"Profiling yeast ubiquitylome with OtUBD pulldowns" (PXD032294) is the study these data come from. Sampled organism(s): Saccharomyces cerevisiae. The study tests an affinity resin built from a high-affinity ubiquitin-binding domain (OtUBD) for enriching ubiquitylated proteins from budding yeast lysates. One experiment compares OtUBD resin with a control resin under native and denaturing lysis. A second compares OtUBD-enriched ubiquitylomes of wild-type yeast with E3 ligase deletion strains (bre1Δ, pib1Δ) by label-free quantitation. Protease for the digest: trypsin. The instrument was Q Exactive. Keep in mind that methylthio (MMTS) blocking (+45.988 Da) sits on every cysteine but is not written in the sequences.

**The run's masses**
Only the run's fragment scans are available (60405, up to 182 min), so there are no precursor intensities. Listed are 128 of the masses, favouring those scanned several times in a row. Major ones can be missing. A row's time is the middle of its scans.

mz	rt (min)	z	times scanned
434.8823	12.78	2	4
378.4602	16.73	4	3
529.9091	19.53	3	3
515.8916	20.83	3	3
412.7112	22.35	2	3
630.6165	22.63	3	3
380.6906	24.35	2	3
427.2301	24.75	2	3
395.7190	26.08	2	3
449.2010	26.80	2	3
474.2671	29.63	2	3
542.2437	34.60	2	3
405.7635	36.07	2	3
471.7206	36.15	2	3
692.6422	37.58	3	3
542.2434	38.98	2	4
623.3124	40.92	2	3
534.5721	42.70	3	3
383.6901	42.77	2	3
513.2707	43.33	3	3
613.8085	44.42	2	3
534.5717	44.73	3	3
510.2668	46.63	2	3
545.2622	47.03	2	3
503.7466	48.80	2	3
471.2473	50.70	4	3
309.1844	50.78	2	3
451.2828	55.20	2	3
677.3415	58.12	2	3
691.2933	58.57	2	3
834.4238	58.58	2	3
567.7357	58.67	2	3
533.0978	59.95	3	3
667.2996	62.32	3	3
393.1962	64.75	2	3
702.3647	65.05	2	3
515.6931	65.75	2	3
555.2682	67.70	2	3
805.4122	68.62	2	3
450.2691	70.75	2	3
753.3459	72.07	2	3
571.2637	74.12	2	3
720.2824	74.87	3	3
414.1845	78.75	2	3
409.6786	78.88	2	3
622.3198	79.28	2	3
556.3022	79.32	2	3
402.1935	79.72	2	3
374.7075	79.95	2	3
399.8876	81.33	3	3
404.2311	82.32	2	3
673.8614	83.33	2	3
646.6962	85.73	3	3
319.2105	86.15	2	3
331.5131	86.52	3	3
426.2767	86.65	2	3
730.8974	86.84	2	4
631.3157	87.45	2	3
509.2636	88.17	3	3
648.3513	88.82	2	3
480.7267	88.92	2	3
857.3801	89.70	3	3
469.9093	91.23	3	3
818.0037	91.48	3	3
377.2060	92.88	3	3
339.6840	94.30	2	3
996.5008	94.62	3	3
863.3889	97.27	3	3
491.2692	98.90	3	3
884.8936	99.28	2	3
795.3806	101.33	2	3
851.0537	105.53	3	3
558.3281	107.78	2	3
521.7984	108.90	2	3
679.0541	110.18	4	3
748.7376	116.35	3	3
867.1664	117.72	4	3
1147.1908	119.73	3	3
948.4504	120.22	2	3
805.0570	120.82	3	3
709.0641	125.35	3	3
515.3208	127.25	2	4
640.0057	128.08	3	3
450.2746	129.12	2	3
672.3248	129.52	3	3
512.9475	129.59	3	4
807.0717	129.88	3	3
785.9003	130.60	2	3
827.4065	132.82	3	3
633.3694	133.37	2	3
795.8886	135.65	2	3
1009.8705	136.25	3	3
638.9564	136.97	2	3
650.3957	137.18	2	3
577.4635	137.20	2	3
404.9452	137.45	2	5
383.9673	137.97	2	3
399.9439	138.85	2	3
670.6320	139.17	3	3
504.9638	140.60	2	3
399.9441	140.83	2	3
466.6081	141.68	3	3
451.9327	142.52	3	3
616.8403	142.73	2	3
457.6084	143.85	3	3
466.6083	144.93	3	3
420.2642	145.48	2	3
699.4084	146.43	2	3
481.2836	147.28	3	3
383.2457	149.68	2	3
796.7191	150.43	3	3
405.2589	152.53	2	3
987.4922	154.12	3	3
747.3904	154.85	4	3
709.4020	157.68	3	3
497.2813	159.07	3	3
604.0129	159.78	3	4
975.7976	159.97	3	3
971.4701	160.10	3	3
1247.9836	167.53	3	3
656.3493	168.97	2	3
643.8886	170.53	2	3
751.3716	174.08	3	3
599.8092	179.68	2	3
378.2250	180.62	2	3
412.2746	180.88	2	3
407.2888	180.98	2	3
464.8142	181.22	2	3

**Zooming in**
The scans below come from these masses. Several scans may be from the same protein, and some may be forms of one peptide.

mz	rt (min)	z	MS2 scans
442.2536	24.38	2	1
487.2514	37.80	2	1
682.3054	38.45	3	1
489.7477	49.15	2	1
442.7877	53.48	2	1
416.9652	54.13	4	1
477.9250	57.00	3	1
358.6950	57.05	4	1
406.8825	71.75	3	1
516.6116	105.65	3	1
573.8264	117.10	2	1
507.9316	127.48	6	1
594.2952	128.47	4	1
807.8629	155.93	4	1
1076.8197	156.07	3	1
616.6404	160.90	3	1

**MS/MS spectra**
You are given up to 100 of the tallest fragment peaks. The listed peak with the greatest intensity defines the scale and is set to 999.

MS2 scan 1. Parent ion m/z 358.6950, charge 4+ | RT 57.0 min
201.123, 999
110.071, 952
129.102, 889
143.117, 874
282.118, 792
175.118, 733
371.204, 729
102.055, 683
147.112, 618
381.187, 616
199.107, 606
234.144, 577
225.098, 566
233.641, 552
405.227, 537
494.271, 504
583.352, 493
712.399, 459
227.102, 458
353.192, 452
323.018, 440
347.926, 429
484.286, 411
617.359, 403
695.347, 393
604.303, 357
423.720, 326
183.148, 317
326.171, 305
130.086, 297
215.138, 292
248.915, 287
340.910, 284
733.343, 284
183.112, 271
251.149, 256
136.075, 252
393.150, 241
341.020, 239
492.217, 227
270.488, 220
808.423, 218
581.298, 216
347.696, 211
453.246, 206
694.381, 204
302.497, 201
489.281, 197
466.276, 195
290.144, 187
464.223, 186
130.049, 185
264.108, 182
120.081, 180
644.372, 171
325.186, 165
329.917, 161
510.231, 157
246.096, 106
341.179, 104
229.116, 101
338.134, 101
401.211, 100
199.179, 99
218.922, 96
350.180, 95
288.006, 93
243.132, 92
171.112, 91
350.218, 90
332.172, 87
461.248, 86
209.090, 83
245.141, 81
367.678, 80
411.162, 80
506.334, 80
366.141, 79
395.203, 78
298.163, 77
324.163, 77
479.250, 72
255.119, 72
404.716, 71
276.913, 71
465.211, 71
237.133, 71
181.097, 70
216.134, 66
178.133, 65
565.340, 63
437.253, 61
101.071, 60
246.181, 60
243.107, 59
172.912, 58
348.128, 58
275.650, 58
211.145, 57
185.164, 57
Matched peaks: y1 +K 147.11; y2 +S 234.14; y3 +H 371.20; y4 +I 484.29; y5 +V 583.35; y6 +E 712.40; y7^2 +P 405.23; y7^3 270.49; b3 +GSH 282.12; b4 +V 381.19; b5 +L 494.27; y1-H2O 129.10; y1-NH3 130.09; y2-H2O 216.13; y3-H2O 353.19; y4-H2O 466.28; y4-H2O^2 233.64; y5-H2O 565.34; y6-H2O 694.38; y6-H2O^2 347.70; b3-H2O 264.11; int. SHV 324.16; int. PEV 326.17; int. HVL 350.22; int. SHVL 437.25; immonium E 102.06; immonium H 110.07
Leading candidate: GSHVLEPEVIHSK
Confidence: 0.99
Protein: Sphingoid long chain base kinase 4 (LCB4, Q12246)

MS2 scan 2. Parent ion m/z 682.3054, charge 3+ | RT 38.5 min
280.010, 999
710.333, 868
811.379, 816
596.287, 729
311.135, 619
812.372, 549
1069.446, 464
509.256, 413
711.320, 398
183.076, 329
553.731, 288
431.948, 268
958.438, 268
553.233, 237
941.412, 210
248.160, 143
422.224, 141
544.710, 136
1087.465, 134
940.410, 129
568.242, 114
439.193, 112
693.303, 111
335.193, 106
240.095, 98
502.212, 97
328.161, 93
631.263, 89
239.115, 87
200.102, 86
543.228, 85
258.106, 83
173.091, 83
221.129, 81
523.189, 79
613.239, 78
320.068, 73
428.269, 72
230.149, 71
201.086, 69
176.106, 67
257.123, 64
Matched peaks: y2 +TK 248.16; y3 +S 335.19; y4 +S 422.22; y5 +S 509.26; y6 +S 596.29; y7 +N 710.33; y8 +T 811.38; y9 +F 958.44; b2 +EA 201.09; b9 1087.47; y2-H2O 230.15; y7-NH3 693.30; y9-NH3 941.41; b2-H2O 183.08; b3-H2O 311.14; b4-H2O 439.19; b5-H2O 568.24; b8-H2O 940.41; b9-H2O 1069.45; a2 173.09; int. AQ 200.10; int. QE-H2O 240.10; int. QQ 257.12; int. QE 258.11; int. AQQ 328.16; int. EKED 502.21
Leading candidate: EAQQEKEDEFTNSSSSTK
Confidence: 0.99
Protein: ADP-ribosylation factor GTPase-activating protein GLO3 (GLO3, P38682)

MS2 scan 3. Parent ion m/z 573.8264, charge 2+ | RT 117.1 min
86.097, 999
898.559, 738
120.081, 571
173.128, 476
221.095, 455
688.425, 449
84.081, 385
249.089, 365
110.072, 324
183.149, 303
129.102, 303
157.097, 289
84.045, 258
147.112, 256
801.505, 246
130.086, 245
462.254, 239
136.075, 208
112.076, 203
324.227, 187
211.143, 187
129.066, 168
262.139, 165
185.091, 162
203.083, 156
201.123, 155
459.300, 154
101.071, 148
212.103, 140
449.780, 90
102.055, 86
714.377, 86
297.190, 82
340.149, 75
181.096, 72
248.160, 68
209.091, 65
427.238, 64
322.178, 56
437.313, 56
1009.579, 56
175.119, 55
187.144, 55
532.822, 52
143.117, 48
Matched peaks: y1 +K 147.11; y2 +D 262.14; y4 +SL 462.25; y6 +LL 688.43; y7 +I 801.51; y8 +P 898.56; y8^2 449.78; b2 +M[+15.9949]T 249.09; y1-H2O 129.10; y1-NH3 130.09; b2-CH4SO 185.09; a2 221.10; int. LS-CO 173.13; int. PI-CO 183.15; int. LS 201.12; int. PI 211.14; int. PIL 324.23; int. PILL 437.31; immonium K-NH3 84.08; immonium L/I 86.10
Leading candidate: M[+15.9949]TPILLSLDK
Confidence: 0.99
Protein: Sphingoid long chain base kinase 4 (LCB4, Q12246)

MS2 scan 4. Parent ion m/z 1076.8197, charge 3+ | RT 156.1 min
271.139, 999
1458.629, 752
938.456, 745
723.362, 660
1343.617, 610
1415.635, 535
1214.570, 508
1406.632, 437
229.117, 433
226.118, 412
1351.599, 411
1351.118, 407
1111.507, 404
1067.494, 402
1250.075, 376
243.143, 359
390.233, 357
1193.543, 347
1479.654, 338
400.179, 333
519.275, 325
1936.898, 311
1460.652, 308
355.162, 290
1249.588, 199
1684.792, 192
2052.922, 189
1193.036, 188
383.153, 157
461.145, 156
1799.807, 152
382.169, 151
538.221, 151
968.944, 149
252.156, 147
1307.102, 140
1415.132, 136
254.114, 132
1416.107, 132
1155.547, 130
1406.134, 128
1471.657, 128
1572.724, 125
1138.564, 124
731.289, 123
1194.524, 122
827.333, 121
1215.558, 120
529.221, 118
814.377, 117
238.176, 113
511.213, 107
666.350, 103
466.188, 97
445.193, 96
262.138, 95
Matched peaks: y2 +DK 262.14; y3 +K 390.23; y4 +E 519.28; y5 +F 666.35; y6 +G 723.36; y8 +SQ 938.46; y9 +E 1067.49; y10 +F 1214.57; y11 +E 1343.62; y12 +D 1458.63; y14 +LI 1684.79; y15 +D 1799.81; y16 +H 1936.90; y16^2 968.94; y19^2 +GID 1111.51; y20^2 +Y 1193.04; y21^2 +L 1249.59; y22^2 +D 1307.10; y24^2 +ES 1415.13; y25^2 +E 1479.65; b3 +GNV 271.14; b4 +E 400.18; b5 +E 529.22; b7 +SD 731.29; y24-H2O^2 1406.13; y24-NH3^2 1406.63; b3-NH3 254.11; b4-H2O 382.17; b4-NH3 383.15; b5-H2O 511.21; b8-NH3 827.33; a3 243.14; int. VE 229.12; int. VEES 445.19; int. EESD 461.15; y20^2 13C 1193.54
Leading candidate: GNVEESDLYGIDHDLIDEFESQGFEKDK
Confidence: 0.99
Protein: Ubiquitin-conjugating enzyme E2 1 (UBC1, P21734)

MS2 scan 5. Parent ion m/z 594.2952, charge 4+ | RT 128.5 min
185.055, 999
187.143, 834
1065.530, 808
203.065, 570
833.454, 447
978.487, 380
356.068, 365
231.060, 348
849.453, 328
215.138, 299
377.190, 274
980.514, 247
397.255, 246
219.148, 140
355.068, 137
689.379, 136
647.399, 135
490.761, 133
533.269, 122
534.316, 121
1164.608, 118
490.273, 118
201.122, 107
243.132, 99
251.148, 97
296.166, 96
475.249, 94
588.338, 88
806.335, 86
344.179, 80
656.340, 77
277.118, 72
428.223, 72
Matched peaks: y3 +HLK 397.26; y4 +H 534.32; y5 +I 647.40; y7 +SD 849.45; y8 +E 978.49; y9 +S 1065.53; y9^2 533.27; y10 +V 1164.61; y11^2 +F 656.34; b2 +DD 231.06; a2 203.07; int. TLE 344.18; int. PAAH 377.19; int. PAAHI 490.27
Leading candidate: DDPAAHITLEFVSESDIHHLK
Confidence: 0.90
Protein: Ubiquitin-conjugating enzyme E2 1 (UBC1, P21734)

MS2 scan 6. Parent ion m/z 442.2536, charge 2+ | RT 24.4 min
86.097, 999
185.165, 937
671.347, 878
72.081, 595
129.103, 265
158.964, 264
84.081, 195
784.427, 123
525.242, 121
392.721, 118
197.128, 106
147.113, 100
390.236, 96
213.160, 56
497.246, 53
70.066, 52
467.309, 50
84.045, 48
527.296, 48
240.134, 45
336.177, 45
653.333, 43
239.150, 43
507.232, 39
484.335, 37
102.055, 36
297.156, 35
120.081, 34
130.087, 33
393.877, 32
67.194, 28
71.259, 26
Matched peaks: y1 +K 147.11; y4 +SGV 390.24; y5 +H 527.30; y7 +GS 671.35; y7^2 336.18; y8 +I 784.43; y8^2 392.72; b2 +VI 213.16; y1-H2O 129.10; y1-NH3 130.09; y7-H2O 653.33; a2 185.17; immonium V 72.08; immonium K-NH3 84.08; immonium L/I 86.10
Leading candidate: VIGSHSGVK
Confidence: 0.99
Protein: S-adenosyl-L-methionine-dependent tRNA 4-demethylwyosine synthase (TYW1, Q08960)

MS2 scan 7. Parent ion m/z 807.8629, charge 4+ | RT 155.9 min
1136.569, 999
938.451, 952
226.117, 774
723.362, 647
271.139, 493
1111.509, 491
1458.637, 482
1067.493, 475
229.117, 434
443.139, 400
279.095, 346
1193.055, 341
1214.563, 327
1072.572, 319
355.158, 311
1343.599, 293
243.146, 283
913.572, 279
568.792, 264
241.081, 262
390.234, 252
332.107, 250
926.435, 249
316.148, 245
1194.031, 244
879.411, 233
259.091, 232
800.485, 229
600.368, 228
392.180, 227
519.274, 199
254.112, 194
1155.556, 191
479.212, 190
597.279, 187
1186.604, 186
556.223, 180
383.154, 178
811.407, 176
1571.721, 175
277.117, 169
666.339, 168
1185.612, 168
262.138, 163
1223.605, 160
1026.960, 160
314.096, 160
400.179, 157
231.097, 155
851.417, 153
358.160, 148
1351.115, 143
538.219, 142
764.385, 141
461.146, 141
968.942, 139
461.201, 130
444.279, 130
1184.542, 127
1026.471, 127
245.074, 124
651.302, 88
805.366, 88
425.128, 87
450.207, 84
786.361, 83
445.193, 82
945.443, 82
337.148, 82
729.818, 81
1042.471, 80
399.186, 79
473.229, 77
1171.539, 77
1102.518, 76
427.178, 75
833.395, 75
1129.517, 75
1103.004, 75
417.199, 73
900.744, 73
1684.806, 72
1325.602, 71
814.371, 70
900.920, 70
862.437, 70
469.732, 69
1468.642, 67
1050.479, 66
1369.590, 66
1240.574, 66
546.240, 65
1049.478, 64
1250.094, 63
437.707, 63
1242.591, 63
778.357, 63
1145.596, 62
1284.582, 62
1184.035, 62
The same neutral mass as scan 4, in a different charge state and at about the same time. Recurring here: scan 4's y9, y10, y11, y12, y14, y16^2, y19^2 and y20^2.
Matched peaks: y2 +DK 262.14; y3 +K 390.23; y4 +E 519.27; y5 +F 666.34; y6 +G 723.36; y7 +Q 851.42; y8 +S 938.45; y8^2 469.73; y9 +E 1067.49; y10 +F 1214.56; y11 +E 1343.60; y12 +D 1458.64; y12^2 729.82; y13 +I 1571.72; y13^2 786.36; y14 +L 1684.81; y16^2 +HD 968.94; y17^2 +D 1026.47; y19^2 +GI 1111.51; y20^2 +Y 1193.06; y21^3 +L 833.40; y23^3 +SD 900.74; b3 +GNV 271.14; b4 +E 400.18; y9-H2O 1049.48; y9-NH3 1050.48; y11-H2O 1325.60; y19-H2O^2 1102.52; y19-NH3^2 1103.00; y20-H2O^2 1184.04; y20-NH3^2 1184.54; y21-H2O^2 1240.57; b3-NH3 254.11; b4-NH3 383.15; a3 243.15; int. ESD-H2O 314.10; int. SDL 316.15; int. ESD 332.11; int. VEE 358.16; int. DLY 392.18; int. VEES 445.19; int. EESD 461.15; int. SDLY 479.21
Leading candidate: GNVEESDLYGIDHDLIDEFESQGFEKDK
Confidence: 0.90
Protein: Ubiquitin-conjugating enzyme E2 1 (UBC1, P21734)

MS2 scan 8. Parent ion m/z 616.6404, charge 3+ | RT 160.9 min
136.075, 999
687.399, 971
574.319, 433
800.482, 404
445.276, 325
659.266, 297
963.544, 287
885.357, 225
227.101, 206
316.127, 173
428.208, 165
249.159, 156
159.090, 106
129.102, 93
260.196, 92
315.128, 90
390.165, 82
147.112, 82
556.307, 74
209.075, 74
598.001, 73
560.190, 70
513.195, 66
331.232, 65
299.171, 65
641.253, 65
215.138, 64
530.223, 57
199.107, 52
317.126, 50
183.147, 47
Matched peaks: y1 +K 147.11; y2 +L 260.20; y3 +A 331.23; y4 +N 445.28; y5 +E 574.32; y6 +L 687.40; y7 +I 800.48; y8 +Y 963.54; b2 +WE 316.13; b4 +VD 530.22; b5 +E 659.27; b7 +PE 885.36; y1-H2O 129.10; y5-H2O 556.31; b5-H2O 641.25; int. EP-CO 199.11; int. EP 227.10; int. NAL 299.17; int. ENA 315.13; int. PEY 390.17; immonium Y 136.08; immonium W 159.09
Leading candidate: WEVDEPEYILENALK
Confidence: 0.99
Protein: S-adenosyl-L-methionine-dependent tRNA 4-demethylwyosine synthase (TYW1, Q08960)

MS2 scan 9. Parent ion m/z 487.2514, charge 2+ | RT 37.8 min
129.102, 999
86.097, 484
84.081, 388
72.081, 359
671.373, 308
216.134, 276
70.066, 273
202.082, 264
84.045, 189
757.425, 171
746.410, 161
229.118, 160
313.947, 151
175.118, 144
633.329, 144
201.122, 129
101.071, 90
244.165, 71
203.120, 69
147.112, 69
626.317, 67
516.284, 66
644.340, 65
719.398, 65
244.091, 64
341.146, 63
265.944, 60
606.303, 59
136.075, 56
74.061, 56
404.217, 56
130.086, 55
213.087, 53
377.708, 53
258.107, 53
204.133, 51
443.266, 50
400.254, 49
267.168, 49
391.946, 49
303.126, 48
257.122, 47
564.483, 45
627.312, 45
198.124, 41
Matched peaks: y1 +K 147.11; y2 +G 204.13; y4 +AE 404.22; y7 +PGL 671.37; b2 +SN 202.08; b3 +T 303.13; y1-H2O 129.10; y1-NH3 130.09; y8-H2O^2 377.71; int. AEG 258.11; immonium P 70.07; immonium T 74.06; immonium E-H2O 84.05; immonium K-NH3 84.08; immonium L/I 86.10
Leading candidate: SNTPGLAEGK
Confidence: 0.98
Protein: PHO85 cyclin-10 (PCL10, P53124)

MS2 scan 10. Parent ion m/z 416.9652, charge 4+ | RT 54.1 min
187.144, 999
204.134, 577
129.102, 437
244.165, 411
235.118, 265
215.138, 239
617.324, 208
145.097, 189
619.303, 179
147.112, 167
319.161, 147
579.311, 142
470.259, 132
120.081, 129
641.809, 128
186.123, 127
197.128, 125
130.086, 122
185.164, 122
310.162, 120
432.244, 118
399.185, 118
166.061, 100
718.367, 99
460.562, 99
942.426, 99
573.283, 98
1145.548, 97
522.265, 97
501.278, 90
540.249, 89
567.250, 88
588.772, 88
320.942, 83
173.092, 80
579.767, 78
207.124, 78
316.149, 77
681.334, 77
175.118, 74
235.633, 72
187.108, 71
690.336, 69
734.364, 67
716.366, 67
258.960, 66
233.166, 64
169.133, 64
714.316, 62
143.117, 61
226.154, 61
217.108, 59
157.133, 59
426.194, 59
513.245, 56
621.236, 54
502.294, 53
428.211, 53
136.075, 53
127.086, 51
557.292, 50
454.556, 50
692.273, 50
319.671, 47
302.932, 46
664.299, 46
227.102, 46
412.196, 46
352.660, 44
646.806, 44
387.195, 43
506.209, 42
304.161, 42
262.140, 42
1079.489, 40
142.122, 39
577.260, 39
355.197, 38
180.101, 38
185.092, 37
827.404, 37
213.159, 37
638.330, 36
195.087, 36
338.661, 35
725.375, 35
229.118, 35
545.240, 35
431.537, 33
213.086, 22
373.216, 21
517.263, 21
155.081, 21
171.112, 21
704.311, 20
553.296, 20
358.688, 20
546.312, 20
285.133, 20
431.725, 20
Matched peaks: y1 +K 147.11; y2 +G 204.13; y3 +D 319.16; y4 +I 432.24; y5 +F 579.31; y6 +H 716.37; y6^2 358.69; y10 1145.55; y10^2 573.28; y11^2 +H 641.81; y11^3 428.21; y12^2 +P 690.34; y12^3 460.56; b2 +AT 173.09; y1-H2O 129.10; y1-NH3 130.09; y2-H2O 186.12; y2-NH3 187.11; y8-H2O 942.43; y12-H2O^2 681.33; b2-H2O 155.08; a2 145.10; int. DHFI 513.25; int. PHGKED 664.30; immonium F 120.08
Leading candidate: ATLPHGKEDHFIDGK
Confidence: 0.99
Protein: Vacuolar calcium ion transporter (VCX1, Q99385)

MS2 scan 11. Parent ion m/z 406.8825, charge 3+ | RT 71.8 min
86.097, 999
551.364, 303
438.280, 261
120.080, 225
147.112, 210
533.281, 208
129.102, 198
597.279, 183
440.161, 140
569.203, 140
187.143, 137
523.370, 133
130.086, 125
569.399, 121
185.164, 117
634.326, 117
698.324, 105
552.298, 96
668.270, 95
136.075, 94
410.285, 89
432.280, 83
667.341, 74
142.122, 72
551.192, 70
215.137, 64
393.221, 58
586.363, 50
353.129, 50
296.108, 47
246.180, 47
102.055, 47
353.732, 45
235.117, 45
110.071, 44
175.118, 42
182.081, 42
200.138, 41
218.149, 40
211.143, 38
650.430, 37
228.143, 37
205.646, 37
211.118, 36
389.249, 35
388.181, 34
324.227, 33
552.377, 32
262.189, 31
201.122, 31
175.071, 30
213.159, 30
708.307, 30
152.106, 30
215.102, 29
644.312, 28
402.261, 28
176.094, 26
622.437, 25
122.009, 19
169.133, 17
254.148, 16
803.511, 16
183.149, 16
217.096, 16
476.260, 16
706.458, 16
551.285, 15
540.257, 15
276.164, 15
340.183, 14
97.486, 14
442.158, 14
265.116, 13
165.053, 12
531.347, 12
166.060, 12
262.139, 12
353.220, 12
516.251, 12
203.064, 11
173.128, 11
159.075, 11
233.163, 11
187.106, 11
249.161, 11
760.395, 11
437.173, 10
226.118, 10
Matched peaks: y1 +K 147.11; y2 +C 296.11; y3 +G 353.13; y4 +S 440.16; y5 +E 569.20; y6 +V 668.27; b2 +AR 228.14; b4 +PI 438.28; b5 +L 551.36; b6 +V 650.43; y1-H2O 129.10; y1-NH3 130.09; y5-H2O 551.19; b2-NH3 211.12; a4 410.29; a5 523.37; a6 622.44; int. PI-CO 183.15; int. LV-CO 185.16; int. PI 211.14; int. LV 213.16; int. PIL 324.23; immonium L/I 86.10; immonium E 102.06
Leading candidate: ARPILVESGCK
Confidence: 0.99
Protein: Sphingoid long chain base kinase 4 (LCB4, Q12246)

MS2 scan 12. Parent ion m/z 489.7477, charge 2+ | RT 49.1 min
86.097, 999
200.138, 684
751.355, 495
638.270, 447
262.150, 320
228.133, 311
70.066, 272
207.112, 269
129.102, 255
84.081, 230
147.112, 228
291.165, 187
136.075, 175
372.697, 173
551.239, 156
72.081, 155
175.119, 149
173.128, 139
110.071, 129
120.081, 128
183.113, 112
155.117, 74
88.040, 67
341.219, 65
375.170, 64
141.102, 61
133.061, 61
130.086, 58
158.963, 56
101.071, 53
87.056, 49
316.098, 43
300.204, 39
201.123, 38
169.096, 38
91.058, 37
Matched peaks: y1 +R 175.12; y2 +S 262.15; y5 +SSD 551.24; y6 +S 638.27; y7 +L 751.36; b2 +NL 228.13; b3 +L 341.22; a1 87.06; a2 200.14; int. LS-CO 173.13; int. LS-H2O 183.11; int. LS 201.12; immonium L/I 86.10; immonium D 88.04
Leading candidate: NLLSSSDSR
Confidence: 0.99
Protein: Bypass of stop codon protein 6 (BSC6, Q08280)

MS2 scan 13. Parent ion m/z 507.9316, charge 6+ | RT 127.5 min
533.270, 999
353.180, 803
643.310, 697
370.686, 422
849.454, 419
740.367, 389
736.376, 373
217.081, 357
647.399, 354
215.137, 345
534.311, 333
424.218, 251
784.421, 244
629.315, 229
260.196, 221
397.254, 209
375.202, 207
Relative to scan 5, this peptide measures about 668.39 Da heavier. Recurring here: that scan's y3, y4, y5, y7 and y9^2.
Matched peaks: y2 +LK 260.20; y3 +H 397.25; y4 +H 534.31; y5 +I 647.40; y7 +SD 849.45; y9^2 +SE 533.27; b7 784.42; b3-H2O 353.18; b4-H2O 424.22; b12-H2O^2 629.32; b14-H2O^2 736.38; a2 215.14; int. SE 217.08
Leading candidate: EIQAVKDDPAAHITLEFVSESDIHHLK
Confidence: 0.90
Protein: Ubiquitin-conjugating enzyme E2 1 (UBC1, P21734)

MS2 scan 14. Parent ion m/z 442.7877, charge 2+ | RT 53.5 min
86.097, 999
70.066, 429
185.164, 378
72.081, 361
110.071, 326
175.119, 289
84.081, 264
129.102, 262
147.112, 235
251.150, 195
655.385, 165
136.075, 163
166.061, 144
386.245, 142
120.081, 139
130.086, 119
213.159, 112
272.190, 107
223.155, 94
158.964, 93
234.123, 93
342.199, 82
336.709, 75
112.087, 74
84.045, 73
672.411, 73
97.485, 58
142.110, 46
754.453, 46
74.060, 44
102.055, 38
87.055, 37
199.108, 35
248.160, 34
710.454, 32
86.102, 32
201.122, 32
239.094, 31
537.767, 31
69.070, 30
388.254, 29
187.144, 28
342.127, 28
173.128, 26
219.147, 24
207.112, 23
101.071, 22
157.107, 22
Matched peaks: y1 +R 175.12; y4^2 +VLR 272.19; y5 +E 672.41; y5^2 336.71; y6^2 +V 386.25; b2 +IV 213.16; b3 +E 342.20; b6 +VLR 710.45; y1-H2O 157.11; y5-NH3 655.39; y6-NH3 754.45; a2 185.16; immonium V 72.08; immonium E-H2O 84.05; immonium L/I 86.10; immonium E 102.06; immonium R-NH3 112.09
Leading candidate: IVEVLRR
Confidence: 0.80
Lower-ranked matches: other - 0.20
Protein: Ubiquitin-conjugating enzyme E2 1 (UBC1, P21734), if the peptide is right

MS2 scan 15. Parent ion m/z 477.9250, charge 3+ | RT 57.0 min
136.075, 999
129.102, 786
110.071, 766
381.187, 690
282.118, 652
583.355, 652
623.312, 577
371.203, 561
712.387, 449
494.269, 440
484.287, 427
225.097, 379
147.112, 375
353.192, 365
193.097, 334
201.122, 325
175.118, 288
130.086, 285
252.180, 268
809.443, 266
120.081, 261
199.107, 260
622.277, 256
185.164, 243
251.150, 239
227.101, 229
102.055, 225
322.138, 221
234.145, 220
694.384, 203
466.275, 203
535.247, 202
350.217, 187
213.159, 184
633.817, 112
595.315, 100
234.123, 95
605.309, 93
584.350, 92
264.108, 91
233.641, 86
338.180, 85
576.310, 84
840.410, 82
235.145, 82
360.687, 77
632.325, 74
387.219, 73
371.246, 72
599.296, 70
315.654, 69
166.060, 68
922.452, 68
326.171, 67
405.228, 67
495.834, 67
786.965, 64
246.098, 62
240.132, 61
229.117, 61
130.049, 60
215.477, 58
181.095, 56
The same neutral mass as scan 1, in a different charge state and at about the same time. Shared peaks include that scan's b5, y1, y2, y3, y4, y5, y6 and y7^2.
Matched peaks: y1 +K 147.11; y2 +S 234.15; y3 +H 371.20; y4 +I 484.29; y5 +V 583.36; y6 +E 712.39; y7 +P 809.44; y7^2 405.23; b3 +GSH 282.12; b4 +V 381.19; b5 +L 494.27; b6 +E 623.31; b7^2 +P 360.69; y1-H2O 129.10; y1-NH3 130.09; y3-H2O 353.19; y4-H2O 466.28; y4-H2O^2 233.64; y6-H2O 694.38; b3-H2O 264.11; b6-H2O 605.31; a6 595.32; int. VL-CO 185.16; int. EP-CO 199.11; int. EV-CO 201.12; int. VL 213.16; int. SH 225.10; int. EP 227.10; int. EV 229.12; int. IH 251.15; int. PEV 326.17; int. IHS 338.18; int. HVL 350.22; int. PEVIH 576.31; immonium E 102.06; immonium H 110.07
Leading candidate: GSHVLEPEVIHSK
Confidence: 0.99
Protein: Sphingoid long chain base kinase 4 (LCB4, Q12246)

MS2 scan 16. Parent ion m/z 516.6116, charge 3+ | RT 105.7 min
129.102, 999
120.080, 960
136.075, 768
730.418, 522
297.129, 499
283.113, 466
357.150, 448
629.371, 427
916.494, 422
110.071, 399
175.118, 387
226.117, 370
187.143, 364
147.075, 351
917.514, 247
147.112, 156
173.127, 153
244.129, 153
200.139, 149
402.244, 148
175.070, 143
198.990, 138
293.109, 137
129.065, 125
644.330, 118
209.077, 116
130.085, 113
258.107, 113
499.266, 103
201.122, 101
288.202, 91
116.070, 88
Matched peaks: y1 +R 175.12; y2 +L 288.20; y3 +N 402.24; y5 +IN 629.37; y6 +T 730.42; y7 +W 916.49; b2 +SS 175.07; b3-H2O 258.11; a2 147.08
Leading candidate: SSTLDKWTINNLR
Confidence: 0.98
Protein: ADP-ribosylation factor GTPase-activating protein GLO3 (GLO3, P38682)

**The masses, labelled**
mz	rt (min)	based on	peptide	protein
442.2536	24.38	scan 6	VIGSHSGVK	TYW1
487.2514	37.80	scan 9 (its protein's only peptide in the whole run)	SNTPGLAEGK	PCL10 (rests on one peptide)
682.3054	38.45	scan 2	EAQQEKEDEFTNSSSSTK	GLO3
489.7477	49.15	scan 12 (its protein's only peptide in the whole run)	NLLSSSDSR	BSC6 (rests on one peptide)
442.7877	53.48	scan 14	IVEVLRR (uncertain)	UBC1, if the peptide is right
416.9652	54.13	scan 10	ATLPHGKEDHFIDGK	VCX1
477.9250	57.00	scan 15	GSHVLEPEVIHSK	LCB4
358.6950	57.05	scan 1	GSHVLEPEVIHSK	LCB4
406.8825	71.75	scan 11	ARPILVESGCK	LCB4
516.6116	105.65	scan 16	SSTLDKWTINNLR	GLO3
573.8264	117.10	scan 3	M[+15.9949]TPILLSLDK	LCB4
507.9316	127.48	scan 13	EIQAVKDDPAAHITLEFVSESDIHHLK	UBC1
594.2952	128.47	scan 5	DDPAAHITLEFVSESDIHHLK	UBC1
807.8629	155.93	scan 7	GNVEESDLYGIDHDLIDEFESQGFEKDK	UBC1
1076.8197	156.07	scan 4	GNVEESDLYGIDHDLIDEFESQGFEKDK	UBC1
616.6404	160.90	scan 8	WEVDEPEYILENALK	TYW1

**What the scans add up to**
- Scans 1, 3, 11 and 15: 3 peptides of Sphingoid long chain base kinase 4 (LCB4, Q12246). These scans cover residues 250-260 and 549-571 of its 624 residues.
- Scans 2 and 16: 2 peptides of ADP-ribosylation factor GTPase-activating protein GLO3 (GLO3, P38682). These scans cover residues 70-82 and 268-285 of its 493 residues.
- Scans 4, 5, 7 and 13: 3 peptides of Ubiquitin-conjugating enzyme E2 1 (UBC1, P21734). These scans cover residues 10-36 and 158-185 of its 215 residues. Scan 14 may belong here too.
- Scans 6 and 8: 2 peptides of S-adenosyl-L-methionine-dependent tRNA 4-demethylwyosine synthase (TYW1, Q08960). These scans cover residues 434-442 and 500-514 of its 810 residues.